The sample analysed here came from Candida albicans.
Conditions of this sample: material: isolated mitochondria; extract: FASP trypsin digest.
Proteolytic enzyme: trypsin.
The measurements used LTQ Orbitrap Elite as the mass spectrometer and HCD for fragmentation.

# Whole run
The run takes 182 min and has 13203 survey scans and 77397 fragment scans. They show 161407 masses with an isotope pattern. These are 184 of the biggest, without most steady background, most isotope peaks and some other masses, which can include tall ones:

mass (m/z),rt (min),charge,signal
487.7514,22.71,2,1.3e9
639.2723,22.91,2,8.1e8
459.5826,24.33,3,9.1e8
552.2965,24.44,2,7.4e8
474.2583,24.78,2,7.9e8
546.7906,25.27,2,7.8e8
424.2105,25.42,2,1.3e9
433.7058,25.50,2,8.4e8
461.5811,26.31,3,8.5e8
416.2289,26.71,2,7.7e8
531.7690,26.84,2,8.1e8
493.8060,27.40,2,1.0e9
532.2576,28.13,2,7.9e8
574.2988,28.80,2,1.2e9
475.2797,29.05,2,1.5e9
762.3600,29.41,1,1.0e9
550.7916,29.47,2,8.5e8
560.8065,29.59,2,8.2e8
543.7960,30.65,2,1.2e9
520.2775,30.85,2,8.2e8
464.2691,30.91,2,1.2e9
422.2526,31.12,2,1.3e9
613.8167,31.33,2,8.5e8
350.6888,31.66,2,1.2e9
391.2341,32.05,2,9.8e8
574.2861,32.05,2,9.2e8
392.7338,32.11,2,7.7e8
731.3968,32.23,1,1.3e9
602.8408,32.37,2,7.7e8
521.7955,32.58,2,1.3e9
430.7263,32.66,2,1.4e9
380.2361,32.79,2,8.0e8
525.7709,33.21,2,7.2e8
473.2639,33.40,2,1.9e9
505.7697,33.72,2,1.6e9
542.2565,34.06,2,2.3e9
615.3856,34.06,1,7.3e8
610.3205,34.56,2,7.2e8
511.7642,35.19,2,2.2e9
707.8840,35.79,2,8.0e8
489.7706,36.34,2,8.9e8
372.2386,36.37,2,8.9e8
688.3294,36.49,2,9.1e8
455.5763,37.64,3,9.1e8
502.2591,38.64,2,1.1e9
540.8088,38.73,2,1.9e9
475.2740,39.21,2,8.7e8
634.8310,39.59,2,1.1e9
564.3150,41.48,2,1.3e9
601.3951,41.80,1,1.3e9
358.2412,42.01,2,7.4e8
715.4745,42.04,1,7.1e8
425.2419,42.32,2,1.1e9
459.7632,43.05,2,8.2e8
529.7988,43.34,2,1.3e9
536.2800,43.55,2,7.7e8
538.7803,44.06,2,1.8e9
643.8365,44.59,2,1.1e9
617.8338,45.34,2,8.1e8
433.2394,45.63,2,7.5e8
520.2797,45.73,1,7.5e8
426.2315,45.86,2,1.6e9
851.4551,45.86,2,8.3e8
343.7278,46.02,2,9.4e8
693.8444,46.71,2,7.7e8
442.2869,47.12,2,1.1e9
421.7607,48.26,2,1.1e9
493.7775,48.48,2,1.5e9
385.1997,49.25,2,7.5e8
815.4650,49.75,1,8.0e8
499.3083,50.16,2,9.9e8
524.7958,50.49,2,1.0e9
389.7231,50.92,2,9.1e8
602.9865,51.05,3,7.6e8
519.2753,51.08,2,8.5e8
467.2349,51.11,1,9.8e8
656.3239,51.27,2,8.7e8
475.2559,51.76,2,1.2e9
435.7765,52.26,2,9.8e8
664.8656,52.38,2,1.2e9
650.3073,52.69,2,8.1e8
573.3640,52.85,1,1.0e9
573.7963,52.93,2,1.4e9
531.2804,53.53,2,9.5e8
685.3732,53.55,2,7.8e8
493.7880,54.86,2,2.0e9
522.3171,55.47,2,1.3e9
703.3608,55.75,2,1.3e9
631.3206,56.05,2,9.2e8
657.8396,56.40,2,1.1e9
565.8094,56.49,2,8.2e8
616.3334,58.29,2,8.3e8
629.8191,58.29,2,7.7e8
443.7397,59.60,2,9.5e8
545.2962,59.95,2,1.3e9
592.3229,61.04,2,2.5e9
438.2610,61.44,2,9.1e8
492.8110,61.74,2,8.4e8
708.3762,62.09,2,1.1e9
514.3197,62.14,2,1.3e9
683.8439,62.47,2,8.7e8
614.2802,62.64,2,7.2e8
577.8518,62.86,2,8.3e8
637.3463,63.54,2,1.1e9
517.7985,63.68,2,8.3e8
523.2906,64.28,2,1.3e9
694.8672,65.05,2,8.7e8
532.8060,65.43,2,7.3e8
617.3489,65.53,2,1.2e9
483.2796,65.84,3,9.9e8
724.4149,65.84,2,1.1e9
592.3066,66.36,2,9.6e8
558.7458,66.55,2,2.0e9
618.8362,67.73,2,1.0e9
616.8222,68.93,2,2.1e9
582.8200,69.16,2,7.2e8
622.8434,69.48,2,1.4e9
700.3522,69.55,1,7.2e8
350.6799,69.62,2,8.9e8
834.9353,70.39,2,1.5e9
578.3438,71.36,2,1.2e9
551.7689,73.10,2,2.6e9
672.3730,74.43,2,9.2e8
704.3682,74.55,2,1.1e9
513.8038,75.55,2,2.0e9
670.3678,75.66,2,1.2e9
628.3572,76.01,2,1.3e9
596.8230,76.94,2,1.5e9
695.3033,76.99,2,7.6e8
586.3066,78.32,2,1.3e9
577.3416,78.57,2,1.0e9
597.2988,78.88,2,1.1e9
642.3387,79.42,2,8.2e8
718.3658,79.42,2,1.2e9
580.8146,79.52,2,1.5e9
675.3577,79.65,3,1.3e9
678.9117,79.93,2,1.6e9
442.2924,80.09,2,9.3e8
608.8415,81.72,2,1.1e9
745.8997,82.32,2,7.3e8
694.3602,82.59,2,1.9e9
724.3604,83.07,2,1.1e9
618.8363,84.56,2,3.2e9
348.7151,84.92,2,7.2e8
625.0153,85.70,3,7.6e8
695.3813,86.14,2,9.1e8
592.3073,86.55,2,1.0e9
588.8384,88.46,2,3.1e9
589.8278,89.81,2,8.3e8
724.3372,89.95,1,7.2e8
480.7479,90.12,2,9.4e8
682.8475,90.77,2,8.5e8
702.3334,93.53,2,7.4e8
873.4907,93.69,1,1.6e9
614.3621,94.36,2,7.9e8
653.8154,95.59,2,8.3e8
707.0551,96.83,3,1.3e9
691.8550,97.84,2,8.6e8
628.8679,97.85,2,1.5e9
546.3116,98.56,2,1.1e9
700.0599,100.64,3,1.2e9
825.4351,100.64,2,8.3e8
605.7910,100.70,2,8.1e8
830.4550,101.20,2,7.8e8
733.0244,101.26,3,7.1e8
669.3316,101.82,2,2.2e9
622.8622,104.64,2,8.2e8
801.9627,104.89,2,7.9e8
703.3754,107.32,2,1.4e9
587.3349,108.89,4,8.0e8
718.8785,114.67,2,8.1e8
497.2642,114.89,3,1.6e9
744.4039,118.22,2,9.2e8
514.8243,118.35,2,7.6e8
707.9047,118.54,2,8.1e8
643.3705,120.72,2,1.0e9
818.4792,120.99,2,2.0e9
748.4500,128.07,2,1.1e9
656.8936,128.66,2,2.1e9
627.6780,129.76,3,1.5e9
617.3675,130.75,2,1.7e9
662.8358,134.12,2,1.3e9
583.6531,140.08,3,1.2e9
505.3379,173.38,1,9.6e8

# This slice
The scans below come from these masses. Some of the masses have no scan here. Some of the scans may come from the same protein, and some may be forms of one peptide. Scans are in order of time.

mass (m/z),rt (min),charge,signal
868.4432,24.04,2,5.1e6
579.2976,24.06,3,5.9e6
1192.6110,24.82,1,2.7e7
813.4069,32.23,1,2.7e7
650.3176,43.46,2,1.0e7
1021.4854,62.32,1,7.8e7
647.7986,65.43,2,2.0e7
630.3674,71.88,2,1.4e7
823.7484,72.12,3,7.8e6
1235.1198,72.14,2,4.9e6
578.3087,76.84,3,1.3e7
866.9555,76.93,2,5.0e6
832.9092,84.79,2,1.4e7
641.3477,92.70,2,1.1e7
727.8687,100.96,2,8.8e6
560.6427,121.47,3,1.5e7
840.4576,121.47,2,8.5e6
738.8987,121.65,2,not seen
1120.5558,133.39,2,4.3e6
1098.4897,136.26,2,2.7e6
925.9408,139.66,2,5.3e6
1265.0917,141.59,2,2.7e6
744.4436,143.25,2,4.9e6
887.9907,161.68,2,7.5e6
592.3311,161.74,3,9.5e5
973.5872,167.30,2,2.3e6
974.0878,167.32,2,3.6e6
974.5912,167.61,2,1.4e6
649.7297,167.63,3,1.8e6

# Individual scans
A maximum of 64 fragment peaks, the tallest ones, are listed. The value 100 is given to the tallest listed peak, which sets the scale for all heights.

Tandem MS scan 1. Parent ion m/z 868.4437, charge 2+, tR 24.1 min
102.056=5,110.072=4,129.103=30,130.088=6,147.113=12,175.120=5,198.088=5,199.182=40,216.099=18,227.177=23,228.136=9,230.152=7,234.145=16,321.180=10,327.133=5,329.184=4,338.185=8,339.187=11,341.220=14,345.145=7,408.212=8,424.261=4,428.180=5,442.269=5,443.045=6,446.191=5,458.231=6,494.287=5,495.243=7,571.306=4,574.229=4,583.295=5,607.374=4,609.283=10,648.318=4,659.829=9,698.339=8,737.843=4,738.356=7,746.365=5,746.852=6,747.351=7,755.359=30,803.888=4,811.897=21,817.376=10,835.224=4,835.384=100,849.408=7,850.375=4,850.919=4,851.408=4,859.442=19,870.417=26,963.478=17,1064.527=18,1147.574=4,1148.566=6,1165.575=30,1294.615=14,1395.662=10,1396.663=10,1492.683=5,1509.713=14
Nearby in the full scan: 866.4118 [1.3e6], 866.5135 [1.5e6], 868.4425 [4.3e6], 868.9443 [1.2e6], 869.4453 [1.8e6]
Assignments:
102.056 immonium E
129.103 y1-H2O+
130.088 y1-NH3+
147.113 y1+
198.088 int(NT-H2O)
199.182 a2+
216.099 int(NT)
227.177 b2+
228.136 int(LN)
230.152 int(TK)
234.145 y2+
321.180 y3+
327.133 int(NTE-H2O)
329.184 int(LNT)
341.220 b3+
345.145 int(NTE)
408.212 y4+
424.261 b4-H2O+
428.180 int(PENS)
442.269 b4+
446.191 int(NTET)
495.243 y5+
571.306 b5+
583.295 y11++
609.283 y6+
698.339 y13++
746.852 y14-NH3++
747.351 y14-NH3++ isotope
755.359 y14++
811.897 y15++
817.376 y8-H2O+
835.384 y8+
859.442 precursor-H2O++
963.478 y9+
1064.527 y10+
1147.574 y11-H2O+
1148.566 y11-NH3+
1165.575 y11+
1294.615 y12+
1395.662 y13+
1396.663 y13+ isotope
1492.683 y14-NH3+
1509.713 y14+
Best hit: ILNTETTKPENSSSSK - 99%

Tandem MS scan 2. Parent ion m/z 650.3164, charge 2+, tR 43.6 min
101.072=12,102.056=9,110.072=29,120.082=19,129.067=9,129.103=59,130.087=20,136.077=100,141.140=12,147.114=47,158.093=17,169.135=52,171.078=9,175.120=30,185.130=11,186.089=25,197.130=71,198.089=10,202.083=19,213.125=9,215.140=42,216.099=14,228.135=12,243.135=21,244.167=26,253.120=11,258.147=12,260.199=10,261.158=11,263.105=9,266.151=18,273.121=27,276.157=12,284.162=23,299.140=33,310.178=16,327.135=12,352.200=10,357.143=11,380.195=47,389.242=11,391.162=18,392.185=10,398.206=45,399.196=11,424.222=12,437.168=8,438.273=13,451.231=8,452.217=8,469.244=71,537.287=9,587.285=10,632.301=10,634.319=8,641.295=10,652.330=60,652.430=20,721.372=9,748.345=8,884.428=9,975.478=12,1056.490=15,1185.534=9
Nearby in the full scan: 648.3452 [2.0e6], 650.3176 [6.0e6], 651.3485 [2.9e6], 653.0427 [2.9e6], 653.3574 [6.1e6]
Assignments:
102.056 immonium E
129.103 y1-H2O+
130.087 y1-NH3+
136.077 immonium Y
147.114 y1+
215.140 a2+
243.135 b2+
310.178 y2+
641.295 precursor-NH3++
1056.490 y9+
1185.534 y10+
Best hit: IEDNTDTSLYK as its M+1 isotope - 65%

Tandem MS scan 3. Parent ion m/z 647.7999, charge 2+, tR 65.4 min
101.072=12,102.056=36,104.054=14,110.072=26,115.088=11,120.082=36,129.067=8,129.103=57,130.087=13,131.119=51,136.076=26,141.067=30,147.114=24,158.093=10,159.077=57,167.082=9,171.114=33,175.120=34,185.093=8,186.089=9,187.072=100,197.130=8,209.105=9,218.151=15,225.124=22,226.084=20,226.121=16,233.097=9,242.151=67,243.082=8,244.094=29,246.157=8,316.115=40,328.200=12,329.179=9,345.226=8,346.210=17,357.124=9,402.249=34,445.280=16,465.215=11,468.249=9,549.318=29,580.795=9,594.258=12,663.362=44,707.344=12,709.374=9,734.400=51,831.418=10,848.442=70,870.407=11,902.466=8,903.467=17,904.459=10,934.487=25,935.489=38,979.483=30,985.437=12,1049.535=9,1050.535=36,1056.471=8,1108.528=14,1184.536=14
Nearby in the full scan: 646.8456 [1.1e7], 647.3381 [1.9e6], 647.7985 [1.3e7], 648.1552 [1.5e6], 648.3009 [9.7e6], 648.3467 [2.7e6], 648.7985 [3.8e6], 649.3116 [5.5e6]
Assignments:
102.056 immonium E
104.054 immonium M
120.082 immonium F
158.093 y1-NH3+
159.077 a2+
171.114 int(GL)
175.120 y1+
186.089 int(NA)
187.072 b2+
316.115 b3+
328.200 y3-NH3+
345.226 y3+
402.249 y4+
549.318 y5+
663.362 y6+
734.400 y7+
831.418 y8-NH3+
848.442 y8+
979.483 y9+
1108.528 y10+
Best hit: GEEMNANFGGLR - 99%

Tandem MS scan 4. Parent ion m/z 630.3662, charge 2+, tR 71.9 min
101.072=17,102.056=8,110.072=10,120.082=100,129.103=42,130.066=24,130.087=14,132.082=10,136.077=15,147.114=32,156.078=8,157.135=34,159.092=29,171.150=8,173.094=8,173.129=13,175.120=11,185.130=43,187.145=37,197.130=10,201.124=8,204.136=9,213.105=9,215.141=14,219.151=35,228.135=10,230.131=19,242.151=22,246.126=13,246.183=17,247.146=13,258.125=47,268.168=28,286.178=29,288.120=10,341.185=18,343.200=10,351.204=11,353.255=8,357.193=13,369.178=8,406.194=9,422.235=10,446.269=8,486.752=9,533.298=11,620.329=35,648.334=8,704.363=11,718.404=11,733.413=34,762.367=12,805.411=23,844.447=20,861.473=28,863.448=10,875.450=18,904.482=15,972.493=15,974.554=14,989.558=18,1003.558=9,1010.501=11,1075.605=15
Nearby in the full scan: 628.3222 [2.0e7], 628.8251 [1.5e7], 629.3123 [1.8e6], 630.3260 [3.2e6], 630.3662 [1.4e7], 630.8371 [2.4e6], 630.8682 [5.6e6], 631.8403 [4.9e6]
Assignments:
101.072 immonium Q
102.056 immonium E
129.103 y1-H2O+
130.087 y1-NH3+
147.114 y1+
157.135 a2+
185.130 b2+
246.183 y2+
268.168 b3-H2O+
286.178 b3+
288.120 int(SAE)
343.200 int(TLQ)
422.235 y8-H2O++
533.298 y5+
620.329 y6+
733.413 y7+
844.447 y8-NH3+
861.473 y8+
974.554 y9+
1075.605 y10+
Best hit: LATLQLSSAEVK - 99%
Probable second peptide in the scan: WAVVTGASDGIGK, charge 2, m/z 630.83; its peaks: y2+ 204.136, b2+ 258.125, b3+ 357.193, y8+ 704.363, y9+ 805.411, y10+ 904.482

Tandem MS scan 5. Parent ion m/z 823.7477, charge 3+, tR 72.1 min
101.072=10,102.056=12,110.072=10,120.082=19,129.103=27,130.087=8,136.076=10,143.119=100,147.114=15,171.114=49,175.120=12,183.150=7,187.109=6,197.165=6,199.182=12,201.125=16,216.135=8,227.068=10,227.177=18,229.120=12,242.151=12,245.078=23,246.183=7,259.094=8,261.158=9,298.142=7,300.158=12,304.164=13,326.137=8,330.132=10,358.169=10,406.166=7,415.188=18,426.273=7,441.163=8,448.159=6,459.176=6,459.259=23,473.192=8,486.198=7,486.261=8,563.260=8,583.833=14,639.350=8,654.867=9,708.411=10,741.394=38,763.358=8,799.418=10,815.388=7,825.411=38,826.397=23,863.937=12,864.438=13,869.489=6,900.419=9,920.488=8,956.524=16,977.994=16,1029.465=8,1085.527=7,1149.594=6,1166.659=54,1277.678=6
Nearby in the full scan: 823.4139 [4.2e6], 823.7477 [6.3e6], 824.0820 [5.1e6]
Assignments:
101.072 immonium Q
102.056 immonium E
129.103 y1-H2O+
130.087 y1-NH3+
143.119 a2+
147.114 y1+
171.114 b2+
201.125 int(IS)
216.135 int(SK)
227.068 int(ED-H2O)
229.120 int(DI)
245.078 int(ED)
261.158 y2+
300.158 b3+
330.132 int(DVD)
415.188 b4+
426.273 int(PISK)
459.176 int(EDVD)
459.259 y4+
473.192 int(DIED)
583.833 y11++
639.350 y12-NH3++
741.394 y7+
799.418 y15++
863.937 y16++
864.438 y16++ isotope
869.489 y8+
920.488 y17++
956.524 y9+
977.994 y18++
1166.659 y11+
Best hit: GIEDVDIEDSTQPISKPNAPTNK as its M+1 isotope - 99%

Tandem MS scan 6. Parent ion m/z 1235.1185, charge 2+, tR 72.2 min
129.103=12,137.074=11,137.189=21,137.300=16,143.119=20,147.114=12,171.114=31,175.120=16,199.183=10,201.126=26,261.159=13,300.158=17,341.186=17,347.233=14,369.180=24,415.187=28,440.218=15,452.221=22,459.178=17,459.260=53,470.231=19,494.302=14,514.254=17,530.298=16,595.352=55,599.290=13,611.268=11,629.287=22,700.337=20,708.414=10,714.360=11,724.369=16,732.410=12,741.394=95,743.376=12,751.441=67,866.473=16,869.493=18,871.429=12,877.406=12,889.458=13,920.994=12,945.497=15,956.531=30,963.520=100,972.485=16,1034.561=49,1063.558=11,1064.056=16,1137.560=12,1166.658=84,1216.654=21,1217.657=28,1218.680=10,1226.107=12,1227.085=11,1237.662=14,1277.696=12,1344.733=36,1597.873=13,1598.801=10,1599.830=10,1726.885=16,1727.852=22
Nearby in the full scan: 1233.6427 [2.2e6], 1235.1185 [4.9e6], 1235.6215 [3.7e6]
Assignments:
129.103 y1-H2O+
143.119 a2+
147.114 y1+
171.114 b2+
261.159 y2+
300.158 b3+
415.187 b4+
459.178 int(EDVD)
459.260 y4+
514.254 b5+
530.298 y5+
611.268 b6-H2O+
629.287 b6+
724.369 y7-NH3+
741.394 y7+
869.493 y8+
956.531 y9+
1166.658 y11+
1226.107 precursor-NH3++
1277.696 y12-NH3+
1726.885 y16+
1727.852 b16+
Best hit: GIEDVDIEDSTQPISKPNAPTNK as its M+1 isotope - 99%

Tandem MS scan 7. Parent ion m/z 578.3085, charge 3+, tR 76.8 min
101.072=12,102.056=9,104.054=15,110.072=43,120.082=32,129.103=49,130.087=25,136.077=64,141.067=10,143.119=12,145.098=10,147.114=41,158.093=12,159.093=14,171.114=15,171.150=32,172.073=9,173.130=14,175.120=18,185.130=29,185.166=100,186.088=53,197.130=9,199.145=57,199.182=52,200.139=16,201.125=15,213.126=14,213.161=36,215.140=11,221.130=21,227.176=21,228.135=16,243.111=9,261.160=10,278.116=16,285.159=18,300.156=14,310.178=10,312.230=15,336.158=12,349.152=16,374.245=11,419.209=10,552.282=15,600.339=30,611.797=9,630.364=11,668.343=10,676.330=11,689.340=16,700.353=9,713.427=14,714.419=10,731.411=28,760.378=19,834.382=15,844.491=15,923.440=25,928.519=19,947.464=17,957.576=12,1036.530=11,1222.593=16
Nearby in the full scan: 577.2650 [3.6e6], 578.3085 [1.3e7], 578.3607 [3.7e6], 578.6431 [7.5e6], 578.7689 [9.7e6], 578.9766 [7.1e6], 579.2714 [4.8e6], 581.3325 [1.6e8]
Assignments:
101.072 immonium Q
102.056 immonium E
110.072 immonium H
129.103 y1-H2O+
130.087 y1-NH3+
136.077 immonium Y
147.114 y1+
185.166 a2+
213.161 b2+
285.159 int(VAN)
300.156 int(LGE)
310.178 y2+
552.282 y4+
611.797 y10++
668.343 y11++
689.340 y5+
760.378 y6+
923.440 y7+
1036.530 y8+
1222.593 y10+
Best hit: LVANLGEIYAHNQYK - 99%
Probable second peptide in the scan: VVLITGAGAGLGK, charge 2, m/z 578.36; its peaks: b2+ 199.145, b3+ 312.230, y4+ 374.245, y8+ 630.364, y9+ 731.411, y10+ 844.491, y11+ 957.576

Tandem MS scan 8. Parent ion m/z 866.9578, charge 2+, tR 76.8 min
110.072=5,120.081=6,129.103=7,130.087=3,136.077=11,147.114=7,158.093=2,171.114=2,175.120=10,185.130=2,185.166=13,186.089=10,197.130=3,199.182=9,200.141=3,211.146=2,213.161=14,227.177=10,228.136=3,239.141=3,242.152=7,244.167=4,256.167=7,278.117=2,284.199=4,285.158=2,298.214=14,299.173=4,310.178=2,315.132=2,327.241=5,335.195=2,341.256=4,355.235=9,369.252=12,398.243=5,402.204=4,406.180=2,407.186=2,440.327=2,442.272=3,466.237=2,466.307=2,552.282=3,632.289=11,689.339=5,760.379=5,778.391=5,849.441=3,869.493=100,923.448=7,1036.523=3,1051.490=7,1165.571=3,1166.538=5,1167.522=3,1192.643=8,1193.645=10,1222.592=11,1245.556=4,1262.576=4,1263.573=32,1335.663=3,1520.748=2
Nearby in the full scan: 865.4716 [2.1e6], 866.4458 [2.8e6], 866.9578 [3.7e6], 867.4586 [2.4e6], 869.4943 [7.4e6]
Same neutral mass as scan 7, in a different charge state and at about the same time. Recurring here: scan 7's y1+, y2+, y4+, y5+, y6+, y7+, y8+ and y10+.
Assignments:
110.072 immonium H
129.103 y1-H2O+
130.087 y1-NH3+
136.077 immonium Y
147.114 y1+
185.166 a2+
213.161 b2+
284.199 b3+
285.158 int(VAN)
299.173 int(ANL)
310.178 y2+
398.243 b4+
552.282 y4+
689.339 y5+
760.379 y6+
923.448 y7+
1036.523 y8+
1165.571 y9+
1222.592 y10+
1335.663 y11+
1520.748 y13+
Best hit: LVANLGEIYAHNQYK - 99%

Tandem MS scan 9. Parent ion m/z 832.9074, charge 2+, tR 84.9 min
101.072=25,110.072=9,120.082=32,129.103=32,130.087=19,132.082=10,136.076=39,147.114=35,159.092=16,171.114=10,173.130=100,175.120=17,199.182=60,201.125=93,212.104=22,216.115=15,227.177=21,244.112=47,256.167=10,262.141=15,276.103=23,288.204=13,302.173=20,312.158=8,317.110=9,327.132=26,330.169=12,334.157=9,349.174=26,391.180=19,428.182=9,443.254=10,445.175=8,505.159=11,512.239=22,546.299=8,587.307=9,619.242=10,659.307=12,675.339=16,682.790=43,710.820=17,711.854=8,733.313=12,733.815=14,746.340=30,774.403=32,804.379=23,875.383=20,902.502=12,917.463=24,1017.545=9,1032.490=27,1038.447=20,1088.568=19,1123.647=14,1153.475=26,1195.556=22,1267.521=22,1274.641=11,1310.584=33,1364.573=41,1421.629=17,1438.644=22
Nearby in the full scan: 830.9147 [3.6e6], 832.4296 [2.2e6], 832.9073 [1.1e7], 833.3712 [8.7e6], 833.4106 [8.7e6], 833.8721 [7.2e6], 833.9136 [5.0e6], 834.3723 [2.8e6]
Assignments:
101.072 immonium Q
136.076 immonium Y
175.120 y1+
199.182 a2+
227.177 b2+
288.204 y2+
675.339 y5+
710.820 y11-H2O++
804.379 y6+
917.463 y7+
1032.490 y8+
1195.556 y9+
1310.584 y10+
1438.644 y11+
Best hit: IIQDYDLEEEELR - 99%
Probable second peptide in the scan: SLTPNDYESFYSDK, charge 2, m/z 833.37; its peaks: y1+ 147.114, b2+ 201.125, y2+ 262.141, b3+ 302.173, y3+ 349.174, y4+ 512.239, y5+ 659.307, y6+ 746.340, y7+ 875.383, y8+ 1038.447, y9+ 1153.475, y10+ 1267.521, y11+ 1364.573

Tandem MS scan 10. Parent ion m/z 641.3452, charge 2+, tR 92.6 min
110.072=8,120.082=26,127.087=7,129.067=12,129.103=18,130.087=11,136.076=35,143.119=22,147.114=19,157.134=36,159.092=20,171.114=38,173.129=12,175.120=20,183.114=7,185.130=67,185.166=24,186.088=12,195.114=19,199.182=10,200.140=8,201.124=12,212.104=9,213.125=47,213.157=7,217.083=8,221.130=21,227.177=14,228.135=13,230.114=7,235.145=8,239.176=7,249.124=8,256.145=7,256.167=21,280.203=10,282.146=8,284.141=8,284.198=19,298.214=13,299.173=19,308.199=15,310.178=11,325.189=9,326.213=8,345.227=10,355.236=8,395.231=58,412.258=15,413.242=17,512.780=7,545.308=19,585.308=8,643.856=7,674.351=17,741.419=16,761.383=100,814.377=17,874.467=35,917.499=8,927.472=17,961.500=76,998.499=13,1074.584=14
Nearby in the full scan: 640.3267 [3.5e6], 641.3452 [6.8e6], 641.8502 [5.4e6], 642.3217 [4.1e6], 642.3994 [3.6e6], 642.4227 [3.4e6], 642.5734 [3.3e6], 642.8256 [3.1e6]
Assignments:
120.082 immonium F
129.103 y1-H2O+
130.087 y1-NH3+
136.076 immonium Y
143.119 a2+
147.114 y1+
171.114 b2+
256.167 int(ALA)
284.198 b3+
298.214 int(LAI)
299.173 int(AIN)
310.178 y2+
355.236 b4+
412.258 int(LAIN)
585.308 y4+
814.377 y6+
998.499 y8+
Best hit: VALAINDFQYK - 90%

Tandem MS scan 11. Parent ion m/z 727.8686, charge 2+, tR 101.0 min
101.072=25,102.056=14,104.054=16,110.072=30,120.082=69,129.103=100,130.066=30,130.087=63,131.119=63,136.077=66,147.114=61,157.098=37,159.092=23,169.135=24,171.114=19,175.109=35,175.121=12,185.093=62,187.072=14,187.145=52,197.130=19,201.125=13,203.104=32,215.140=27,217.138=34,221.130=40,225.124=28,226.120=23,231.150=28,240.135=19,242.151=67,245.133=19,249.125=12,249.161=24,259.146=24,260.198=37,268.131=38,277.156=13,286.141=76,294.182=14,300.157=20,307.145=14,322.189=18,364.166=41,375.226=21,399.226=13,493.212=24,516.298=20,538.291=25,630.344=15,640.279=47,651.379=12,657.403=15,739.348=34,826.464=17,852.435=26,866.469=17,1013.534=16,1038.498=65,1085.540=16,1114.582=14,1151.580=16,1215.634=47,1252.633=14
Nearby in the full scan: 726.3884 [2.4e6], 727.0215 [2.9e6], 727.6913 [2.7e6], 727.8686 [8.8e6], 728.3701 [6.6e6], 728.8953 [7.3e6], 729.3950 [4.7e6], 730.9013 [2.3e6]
Assignments:
102.056 immonium E
120.082 immonium F
129.103 y1-H2O+
130.087 y1-NH3+
147.114 y1+
175.109 a2+
185.093 b2-H2O+
203.104 b2+
286.141 b3-H2O+
300.157 int(LGE)
307.145 y2+
364.166 y3+
399.226 b4-H2O+
493.212 y4+
640.279 y5+
739.348 y6+
852.435 y7+
1038.498 y9+
1151.580 y10+
1252.633 y11+
Best hit: TTTLGEIVFEGC(cam)K - 99%

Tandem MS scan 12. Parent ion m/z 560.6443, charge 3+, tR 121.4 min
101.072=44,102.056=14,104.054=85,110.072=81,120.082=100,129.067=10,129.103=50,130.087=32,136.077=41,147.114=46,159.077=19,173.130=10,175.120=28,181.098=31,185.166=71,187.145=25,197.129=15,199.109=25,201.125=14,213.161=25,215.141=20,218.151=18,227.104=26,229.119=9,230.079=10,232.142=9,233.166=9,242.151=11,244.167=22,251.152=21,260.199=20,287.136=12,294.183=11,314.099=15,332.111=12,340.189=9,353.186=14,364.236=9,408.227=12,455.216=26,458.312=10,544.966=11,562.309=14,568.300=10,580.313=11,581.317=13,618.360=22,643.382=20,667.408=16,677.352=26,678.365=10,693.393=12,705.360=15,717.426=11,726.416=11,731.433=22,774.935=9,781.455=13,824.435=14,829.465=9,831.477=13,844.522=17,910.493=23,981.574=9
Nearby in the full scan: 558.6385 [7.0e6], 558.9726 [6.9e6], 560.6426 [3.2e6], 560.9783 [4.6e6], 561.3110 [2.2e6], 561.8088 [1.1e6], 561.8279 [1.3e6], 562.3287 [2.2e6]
Assignments:
101.072 immonium Q
102.056 immonium E
104.054 immonium M
110.072 immonium H
129.103 y1-H2O+
130.087 y1-NH3+
147.114 y1+
260.199 y2+
340.189 int(PEL)
364.236 int(LHL)
455.216 int(PELD)
568.300 int(PELDL)
705.360 int(PELDLH)
726.416 y12++
731.433 y6+
774.935 y13++
844.522 y7+
981.574 y8+
Best hit: MPELDLHLTEIQLK - 99%

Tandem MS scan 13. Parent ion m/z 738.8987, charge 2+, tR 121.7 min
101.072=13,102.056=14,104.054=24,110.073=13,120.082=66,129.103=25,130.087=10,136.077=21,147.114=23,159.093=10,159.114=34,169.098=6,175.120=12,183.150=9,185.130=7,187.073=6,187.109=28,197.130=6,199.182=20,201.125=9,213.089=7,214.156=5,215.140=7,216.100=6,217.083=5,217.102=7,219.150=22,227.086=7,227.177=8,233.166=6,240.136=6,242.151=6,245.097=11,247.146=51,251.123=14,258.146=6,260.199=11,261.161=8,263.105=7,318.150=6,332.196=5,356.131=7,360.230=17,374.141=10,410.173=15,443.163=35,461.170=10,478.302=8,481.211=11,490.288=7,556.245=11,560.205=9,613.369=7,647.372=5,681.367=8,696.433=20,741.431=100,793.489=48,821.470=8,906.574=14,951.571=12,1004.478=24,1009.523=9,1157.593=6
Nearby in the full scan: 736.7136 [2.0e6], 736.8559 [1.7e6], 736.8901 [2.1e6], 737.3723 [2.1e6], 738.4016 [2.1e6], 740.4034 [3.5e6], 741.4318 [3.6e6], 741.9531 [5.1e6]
Assignments:
101.072 immonium Q
104.054 immonium M
120.082 immonium F
129.103 y1-H2O+
130.087 y1-NH3+
147.114 y1+
187.109 y2-NH3+
219.150 a2+
247.146 b2+
332.196 y3+
360.230 b3+
560.205 int(PDTMD)
1004.478 y9+
Best hit: VFLLPDTMDIQGK - 90%

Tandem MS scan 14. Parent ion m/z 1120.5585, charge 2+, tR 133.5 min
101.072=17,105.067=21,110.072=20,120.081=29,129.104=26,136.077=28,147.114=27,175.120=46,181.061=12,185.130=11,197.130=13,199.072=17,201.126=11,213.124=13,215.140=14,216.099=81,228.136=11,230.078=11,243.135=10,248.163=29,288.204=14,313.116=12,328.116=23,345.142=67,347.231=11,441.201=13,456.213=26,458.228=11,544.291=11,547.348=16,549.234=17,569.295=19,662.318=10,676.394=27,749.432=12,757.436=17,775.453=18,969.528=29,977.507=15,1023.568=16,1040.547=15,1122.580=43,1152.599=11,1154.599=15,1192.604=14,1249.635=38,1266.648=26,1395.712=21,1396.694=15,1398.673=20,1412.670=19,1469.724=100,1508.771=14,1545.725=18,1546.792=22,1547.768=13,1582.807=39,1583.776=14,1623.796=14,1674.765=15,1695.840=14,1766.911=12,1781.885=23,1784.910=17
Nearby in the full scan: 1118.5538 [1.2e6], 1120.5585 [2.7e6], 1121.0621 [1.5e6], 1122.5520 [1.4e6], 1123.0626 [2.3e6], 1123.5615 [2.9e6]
Assignments:
101.072 immonium Q
120.081 immonium F
129.104 y1-H2O+
147.114 y1+
199.072 b2-NH3+
201.126 int(SL)
215.140 int(EL-CO)
216.099 b2+
243.135 int(EL)
248.163 y2+
328.116 b3-NH3+
345.142 b3+
347.231 y3+
441.201 b4-NH3+
458.228 b4+
547.348 y5+
676.394 y6+
757.436 y7-H2O+
775.453 y7+
1023.568 y9+
1152.599 y10+
1249.635 y11-NH3+
1266.648 y11+
1395.712 y12+
1508.771 y13+
1545.725 b14-H2O+
1623.796 y14+
1674.765 b15-H2O+
1781.885 y16+
Best hit: SQELGTDLENETFVESLVTK as its M+1 isotope - 99%

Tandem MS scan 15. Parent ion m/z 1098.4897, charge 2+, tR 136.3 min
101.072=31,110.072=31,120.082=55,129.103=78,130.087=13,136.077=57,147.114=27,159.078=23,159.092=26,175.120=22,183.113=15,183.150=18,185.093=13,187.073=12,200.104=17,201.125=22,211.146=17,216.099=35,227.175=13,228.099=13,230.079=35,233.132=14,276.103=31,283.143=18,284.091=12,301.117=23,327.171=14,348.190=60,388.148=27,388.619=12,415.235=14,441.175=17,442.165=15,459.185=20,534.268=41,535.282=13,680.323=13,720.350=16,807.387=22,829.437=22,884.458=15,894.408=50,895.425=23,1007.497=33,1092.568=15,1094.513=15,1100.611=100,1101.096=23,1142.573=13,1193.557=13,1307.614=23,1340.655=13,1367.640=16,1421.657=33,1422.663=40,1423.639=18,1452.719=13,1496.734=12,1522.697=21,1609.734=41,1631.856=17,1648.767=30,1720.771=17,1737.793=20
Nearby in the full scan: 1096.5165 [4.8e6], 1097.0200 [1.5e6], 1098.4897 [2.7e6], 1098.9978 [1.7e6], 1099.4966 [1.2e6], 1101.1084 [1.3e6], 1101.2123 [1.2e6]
Assignments:
101.072 immonium Q
129.103 y1-H2O+
130.087 y1-NH3+
147.114 y1+
159.078 b2+
159.092 immonium W
216.099 int(TGG)
301.117 int(AND)
348.190 y4+
388.148 b4+
441.175 b5-H2O+
442.165 b5-NH3+
459.185 b5+
534.268 y5+
720.350 y6+
807.387 y7+
894.408 y8+
1007.497 y9+
1193.557 y10+
1307.614 y12+
1421.657 y14+
1422.663 y14+ isotope
1522.697 y15+
1609.734 y16+
1720.771 y17-NH3+
1737.793 y17+
Best hit: SANDAQSTGGGGWLSSWWGGSK - 90%

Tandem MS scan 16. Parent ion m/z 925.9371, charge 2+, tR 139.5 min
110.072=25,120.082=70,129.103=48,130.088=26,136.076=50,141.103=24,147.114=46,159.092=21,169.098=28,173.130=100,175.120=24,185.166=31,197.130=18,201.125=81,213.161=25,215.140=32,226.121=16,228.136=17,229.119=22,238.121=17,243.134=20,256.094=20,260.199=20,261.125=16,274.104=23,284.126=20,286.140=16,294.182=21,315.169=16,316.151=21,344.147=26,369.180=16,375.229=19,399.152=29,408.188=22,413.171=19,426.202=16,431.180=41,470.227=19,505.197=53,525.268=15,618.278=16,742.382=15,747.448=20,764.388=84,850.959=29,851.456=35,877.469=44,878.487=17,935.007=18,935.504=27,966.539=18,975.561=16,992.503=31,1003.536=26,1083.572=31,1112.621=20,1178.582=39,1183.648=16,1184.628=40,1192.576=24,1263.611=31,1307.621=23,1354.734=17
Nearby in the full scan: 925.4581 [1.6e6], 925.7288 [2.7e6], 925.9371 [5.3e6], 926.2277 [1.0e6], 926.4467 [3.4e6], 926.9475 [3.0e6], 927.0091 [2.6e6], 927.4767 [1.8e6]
Assignments:
129.103 y1-H2O+
130.088 y1-NH3+
136.076 immonium Y
147.114 y1+
159.092 immonium W
173.130 a2+
201.125 b2+
260.199 y2+
316.151 b3+
344.147 int(LDD)
375.229 y3+
413.171 b4-H2O+
431.180 b4+
505.197 int(PYED)
618.278 int(PYEDI)
764.388 y6+
877.469 y7+
992.503 y8+
1178.582 y9+
1307.621 y10+
Best hit: SLDDLEWDLPYEDIK - 90%

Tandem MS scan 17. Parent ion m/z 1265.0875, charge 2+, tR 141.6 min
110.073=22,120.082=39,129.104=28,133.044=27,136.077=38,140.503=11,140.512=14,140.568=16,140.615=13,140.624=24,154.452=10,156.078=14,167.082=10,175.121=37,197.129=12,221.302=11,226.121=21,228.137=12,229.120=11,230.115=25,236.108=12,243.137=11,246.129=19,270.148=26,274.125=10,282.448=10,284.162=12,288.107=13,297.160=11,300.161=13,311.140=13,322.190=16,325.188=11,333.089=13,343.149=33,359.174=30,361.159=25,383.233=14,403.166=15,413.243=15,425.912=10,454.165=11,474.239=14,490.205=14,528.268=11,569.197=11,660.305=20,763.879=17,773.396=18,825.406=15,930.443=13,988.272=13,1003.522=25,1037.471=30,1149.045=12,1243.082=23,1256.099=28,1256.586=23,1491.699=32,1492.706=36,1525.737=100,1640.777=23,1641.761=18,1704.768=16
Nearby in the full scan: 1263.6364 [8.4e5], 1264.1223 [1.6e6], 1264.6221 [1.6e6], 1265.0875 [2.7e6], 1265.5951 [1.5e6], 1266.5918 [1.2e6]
Assignments:
120.082 immonium F
136.077 immonium Y
175.121 y1+
230.115 b2+
322.190 y2+
359.174 b3-H2O+
930.443 y15++
1037.471 b8+
1491.699 y12+
1492.706 y12+ isotope
Best hit: TQFYERPDSFLASFQMEEFR as its M+1 isotope - 80%

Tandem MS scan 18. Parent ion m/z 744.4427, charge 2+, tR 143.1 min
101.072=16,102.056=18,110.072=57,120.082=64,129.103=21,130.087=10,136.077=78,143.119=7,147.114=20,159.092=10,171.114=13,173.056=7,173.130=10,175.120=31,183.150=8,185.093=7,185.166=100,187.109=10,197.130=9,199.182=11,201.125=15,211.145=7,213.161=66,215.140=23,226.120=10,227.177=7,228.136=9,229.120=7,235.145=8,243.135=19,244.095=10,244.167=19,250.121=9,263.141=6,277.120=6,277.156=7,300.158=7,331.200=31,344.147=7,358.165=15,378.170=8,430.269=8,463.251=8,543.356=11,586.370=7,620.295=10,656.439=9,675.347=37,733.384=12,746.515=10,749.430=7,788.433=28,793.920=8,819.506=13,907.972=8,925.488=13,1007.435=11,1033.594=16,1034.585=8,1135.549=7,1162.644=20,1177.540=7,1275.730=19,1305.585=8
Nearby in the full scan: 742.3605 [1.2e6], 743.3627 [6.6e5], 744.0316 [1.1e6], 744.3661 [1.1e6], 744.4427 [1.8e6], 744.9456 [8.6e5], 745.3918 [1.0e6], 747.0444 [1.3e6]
Assignments:
102.056 immonium E
129.103 y1-H2O+
130.087 y1-NH3+
136.077 immonium Y
147.114 y1+
185.166 a2+
213.161 b2+
244.167 y2+
331.200 y3+
344.147 int(EDV)
358.165 int(IED)
378.170 int(DVY)
430.269 y4+
543.356 y5+
656.439 y6+
819.506 y7+
1033.594 y9+
1162.644 y10+
1275.730 y11+
Best hit: VIIEDVYLLVSPK - 99%

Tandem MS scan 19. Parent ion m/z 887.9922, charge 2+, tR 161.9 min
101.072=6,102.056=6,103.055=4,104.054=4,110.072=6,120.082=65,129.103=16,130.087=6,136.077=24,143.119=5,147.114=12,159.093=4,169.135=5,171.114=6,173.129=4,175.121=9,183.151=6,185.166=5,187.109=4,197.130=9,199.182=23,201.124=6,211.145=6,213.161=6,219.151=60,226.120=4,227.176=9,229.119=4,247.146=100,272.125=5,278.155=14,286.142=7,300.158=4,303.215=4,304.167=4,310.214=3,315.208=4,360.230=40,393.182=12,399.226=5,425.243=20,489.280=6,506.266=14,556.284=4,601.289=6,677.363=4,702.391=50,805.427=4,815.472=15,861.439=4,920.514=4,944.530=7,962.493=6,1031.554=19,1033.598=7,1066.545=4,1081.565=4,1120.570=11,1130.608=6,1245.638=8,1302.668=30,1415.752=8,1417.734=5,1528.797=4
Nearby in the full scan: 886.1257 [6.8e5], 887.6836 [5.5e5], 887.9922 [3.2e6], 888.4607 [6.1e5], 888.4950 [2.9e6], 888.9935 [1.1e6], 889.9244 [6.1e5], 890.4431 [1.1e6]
Assignments:
102.056 immonium E
104.054 immonium M
120.082 immonium F
129.103 y1-H2O+
130.087 y1-NH3+
143.119 int(IG-CO)
147.114 y1+
169.135 int(PV-CO)
171.114 int(IG)
183.151 int(LP-CO)
185.166 int(VL-CO)
187.109 int(VS)
197.130 int(PV)
199.182 int(LI-CO)
201.124 int(LD-CO)
211.145 int(LP)
213.161 int(VL)
219.151 a2+
227.176 int(LI)
229.119 int(LD)
247.146 b2+
272.125 int(GDV)
278.155 y2+
286.142 int(IGD)
310.214 int(LPV)
360.230 b3+
393.182 y3+
399.226 int(LIGD)
425.243 int(PVLD)
506.266 y4+
556.284 int(PVLDM)
702.391 y6+
815.472 y7+
1031.554 y9+
1130.608 y10+
1245.638 y11+
1302.668 y12+
1415.752 y13+
Best hit: FVLIGDVSELPVLDMK - 99%

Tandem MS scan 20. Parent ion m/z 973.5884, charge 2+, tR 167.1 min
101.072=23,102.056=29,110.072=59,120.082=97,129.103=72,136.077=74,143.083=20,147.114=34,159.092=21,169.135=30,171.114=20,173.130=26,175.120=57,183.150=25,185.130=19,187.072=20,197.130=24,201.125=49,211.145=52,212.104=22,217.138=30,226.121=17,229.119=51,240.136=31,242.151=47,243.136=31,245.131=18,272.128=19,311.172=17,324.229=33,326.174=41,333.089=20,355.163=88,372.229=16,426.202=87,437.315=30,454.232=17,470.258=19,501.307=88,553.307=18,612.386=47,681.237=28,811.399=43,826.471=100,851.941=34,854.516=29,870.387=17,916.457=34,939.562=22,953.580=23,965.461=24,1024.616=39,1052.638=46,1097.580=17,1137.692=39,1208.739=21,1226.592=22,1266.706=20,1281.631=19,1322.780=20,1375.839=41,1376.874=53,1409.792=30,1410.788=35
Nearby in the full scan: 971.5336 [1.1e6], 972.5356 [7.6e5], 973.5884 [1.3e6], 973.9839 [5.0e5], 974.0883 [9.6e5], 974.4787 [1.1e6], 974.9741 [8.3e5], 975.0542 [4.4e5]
Assignments:
101.072 immonium Q
129.103 y1-H2O+
147.114 y1+
201.125 a2+
229.119 b2+
324.229 int(PLI)
326.174 int(PLD)
437.315 int(PLII)
470.258 b4+
501.307 y5+
553.307 b5-H2O+
826.471 y8+
939.562 y9+
1052.638 y10+
1375.839 y13+
Best hit: LDLQTPLIILPLDPASVK - 90%

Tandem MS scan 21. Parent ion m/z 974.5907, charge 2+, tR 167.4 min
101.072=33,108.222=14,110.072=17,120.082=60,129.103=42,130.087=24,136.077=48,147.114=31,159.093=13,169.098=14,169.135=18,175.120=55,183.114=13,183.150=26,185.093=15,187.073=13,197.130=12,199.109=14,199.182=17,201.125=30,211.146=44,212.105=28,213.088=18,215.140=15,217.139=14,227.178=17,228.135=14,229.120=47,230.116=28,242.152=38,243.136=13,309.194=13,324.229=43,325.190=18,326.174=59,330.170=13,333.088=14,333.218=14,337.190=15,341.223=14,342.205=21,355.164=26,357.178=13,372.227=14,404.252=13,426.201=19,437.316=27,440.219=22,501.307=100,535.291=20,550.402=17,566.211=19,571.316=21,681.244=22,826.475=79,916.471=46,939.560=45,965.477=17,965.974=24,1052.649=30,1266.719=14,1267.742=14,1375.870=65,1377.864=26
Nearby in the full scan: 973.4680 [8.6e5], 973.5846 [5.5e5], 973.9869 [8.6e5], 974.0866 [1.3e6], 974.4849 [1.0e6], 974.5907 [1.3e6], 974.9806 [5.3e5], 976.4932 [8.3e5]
Assignments:
101.072 immonium Q
129.103 y1-H2O+
130.087 y1-NH3+
147.114 y1+
201.125 a2+
229.120 b2+
324.229 int(PLI)
326.174 int(PLD)
333.218 y3+
342.205 b3+
357.178 int(DLQ)
404.252 y4+
437.316 int(PLII)
501.307 y5+
550.402 int(PLIIL)
571.316 b5+
826.475 y8+
939.560 y9+
1052.649 y10+
1375.870 y13+
Best hit: LDLQTPLIILPLDPASVK as its M+2 isotope - 99%

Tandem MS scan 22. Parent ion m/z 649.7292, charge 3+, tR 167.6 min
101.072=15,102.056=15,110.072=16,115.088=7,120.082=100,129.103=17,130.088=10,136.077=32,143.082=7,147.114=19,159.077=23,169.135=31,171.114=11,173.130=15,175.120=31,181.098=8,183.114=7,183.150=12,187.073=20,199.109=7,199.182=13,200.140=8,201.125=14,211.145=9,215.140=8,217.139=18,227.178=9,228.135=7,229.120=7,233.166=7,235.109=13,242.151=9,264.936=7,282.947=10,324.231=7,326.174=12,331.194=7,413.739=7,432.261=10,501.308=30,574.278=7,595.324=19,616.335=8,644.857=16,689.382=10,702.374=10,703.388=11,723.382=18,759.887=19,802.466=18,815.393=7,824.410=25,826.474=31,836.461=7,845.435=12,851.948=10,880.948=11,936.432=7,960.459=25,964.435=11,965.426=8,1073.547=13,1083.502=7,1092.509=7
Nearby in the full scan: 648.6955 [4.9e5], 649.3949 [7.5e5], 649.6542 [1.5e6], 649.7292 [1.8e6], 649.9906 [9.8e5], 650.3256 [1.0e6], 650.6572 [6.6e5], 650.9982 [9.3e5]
Assignments:
101.072 immonium Q
129.103 y1-H2O+
130.088 y1-NH3+
147.114 y1+
201.125 a2+
229.120 b2+
242.151 y5-H2O++
413.739 y8++
501.308 y5+
616.335 y6+
826.474 y8+
Best hit: LDLQTPLIILPLDPASVK as its M+1 isotope - 85%

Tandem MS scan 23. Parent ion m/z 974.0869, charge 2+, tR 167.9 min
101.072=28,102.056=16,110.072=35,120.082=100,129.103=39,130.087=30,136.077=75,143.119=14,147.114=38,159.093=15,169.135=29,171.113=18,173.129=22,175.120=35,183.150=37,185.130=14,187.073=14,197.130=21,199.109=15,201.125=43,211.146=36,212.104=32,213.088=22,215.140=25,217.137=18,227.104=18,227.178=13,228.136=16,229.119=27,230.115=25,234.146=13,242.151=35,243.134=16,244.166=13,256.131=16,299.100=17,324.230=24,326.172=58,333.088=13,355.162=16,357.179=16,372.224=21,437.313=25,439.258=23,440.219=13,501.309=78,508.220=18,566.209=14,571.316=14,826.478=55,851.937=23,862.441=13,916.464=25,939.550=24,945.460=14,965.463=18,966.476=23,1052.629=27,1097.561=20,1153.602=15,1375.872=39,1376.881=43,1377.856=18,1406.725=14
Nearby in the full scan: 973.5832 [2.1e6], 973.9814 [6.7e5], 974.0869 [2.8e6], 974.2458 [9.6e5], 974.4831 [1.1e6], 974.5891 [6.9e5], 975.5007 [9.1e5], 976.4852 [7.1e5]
Assignments:
101.072 immonium Q
129.103 y1-H2O+
130.087 y1-NH3+
147.114 y1+
201.125 a2+
229.119 b2+
256.131 int(PAS)
324.230 int(PLI)
326.172 int(PLD)
357.179 int(DLQ)
437.313 int(PLII)
439.258 int(LPLD)
501.309 y5+
571.316 b5+
826.478 y8+
939.550 y9+
1052.629 y10+
1375.872 y13+
1376.881 y13+ isotope
Best hit: LDLQTPLIILPLDPASVK as its M+1 isotope - 90%

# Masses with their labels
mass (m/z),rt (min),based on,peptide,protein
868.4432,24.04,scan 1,ILNTETTKPENSSSSK,VPS13
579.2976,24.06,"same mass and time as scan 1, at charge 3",ILNTETTKPENSSSSK,VPS13
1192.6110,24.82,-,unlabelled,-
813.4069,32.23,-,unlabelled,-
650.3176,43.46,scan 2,IEDNTDTSLYK as its M+1 isotope (uncertain),"VPS13, if the peptide is right"
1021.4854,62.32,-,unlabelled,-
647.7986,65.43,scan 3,GEEMNANFGGLR,VPS13
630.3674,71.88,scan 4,LATLQLSSAEVK,VPS13
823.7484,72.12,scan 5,GIEDVDIEDSTQPISKPNAPTNK as its M+1 isotope,VPS13
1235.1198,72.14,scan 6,GIEDVDIEDSTQPISKPNAPTNK as its M+1 isotope,VPS13
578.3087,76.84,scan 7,LVANLGEIYAHNQYK,VPS13
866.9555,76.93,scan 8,LVANLGEIYAHNQYK,VPS13
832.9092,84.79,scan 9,IIQDYDLEEEELR,VPS13
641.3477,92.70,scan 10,VALAINDFQYK,VPS13
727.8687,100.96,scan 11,TTTLGEIVFEGC(cam)K,VPS13
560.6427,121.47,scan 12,MPELDLHLTEIQLK,VPS13
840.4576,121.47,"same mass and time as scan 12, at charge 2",MPELDLHLTEIQLK,VPS13
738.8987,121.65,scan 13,VFLLPDTMDIQGK,VPS13
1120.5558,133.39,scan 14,SQELGTDLENETFVESLVTK as its M+1 isotope,VPS13
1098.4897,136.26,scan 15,SANDAQSTGGGGWLSSWWGGSK,VPS13
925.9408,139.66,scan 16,SLDDLEWDLPYEDIK,VPS13
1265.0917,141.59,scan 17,TQFYERPDSFLASFQMEEFR as its M+1 isotope (uncertain),"VPS13, if the peptide is right"
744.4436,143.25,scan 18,VIIEDVYLLVSPK,VPS13
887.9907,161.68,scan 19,FVLIGDVSELPVLDMK,VPS13
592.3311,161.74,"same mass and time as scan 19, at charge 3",FVLIGDVSELPVLDMK,VPS13
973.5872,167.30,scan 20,LDLQTPLIILPLDPASVK,VPS13
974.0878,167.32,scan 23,LDLQTPLIILPLDPASVK as its M+1 isotope,VPS13
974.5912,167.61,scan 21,LDLQTPLIILPLDPASVK as its M+2 isotope,VPS13
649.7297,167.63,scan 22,LDLQTPLIILPLDPASVK as its M+1 isotope,VPS13

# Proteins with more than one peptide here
- Scans 1, 3, 4, 5, 6, 7, 8, 9, 10, 11, 12, 13, 14, 15, 16, 18, 19, 20, 21, 22 and 23: 16 peptides of Vacuolar protein sorting-associated protein (VPS13, A0A1D8PMH5). These scans cover residues 80-105, 125-144, 374-388, 415-436, 509-521, 660-677, 789-799, 831-853, 1042-1066, 1190-1204, 1264-1277, 1503-1518 and 1694-1721 of its 3083 residues. Scans 2 and 17 may belong here too.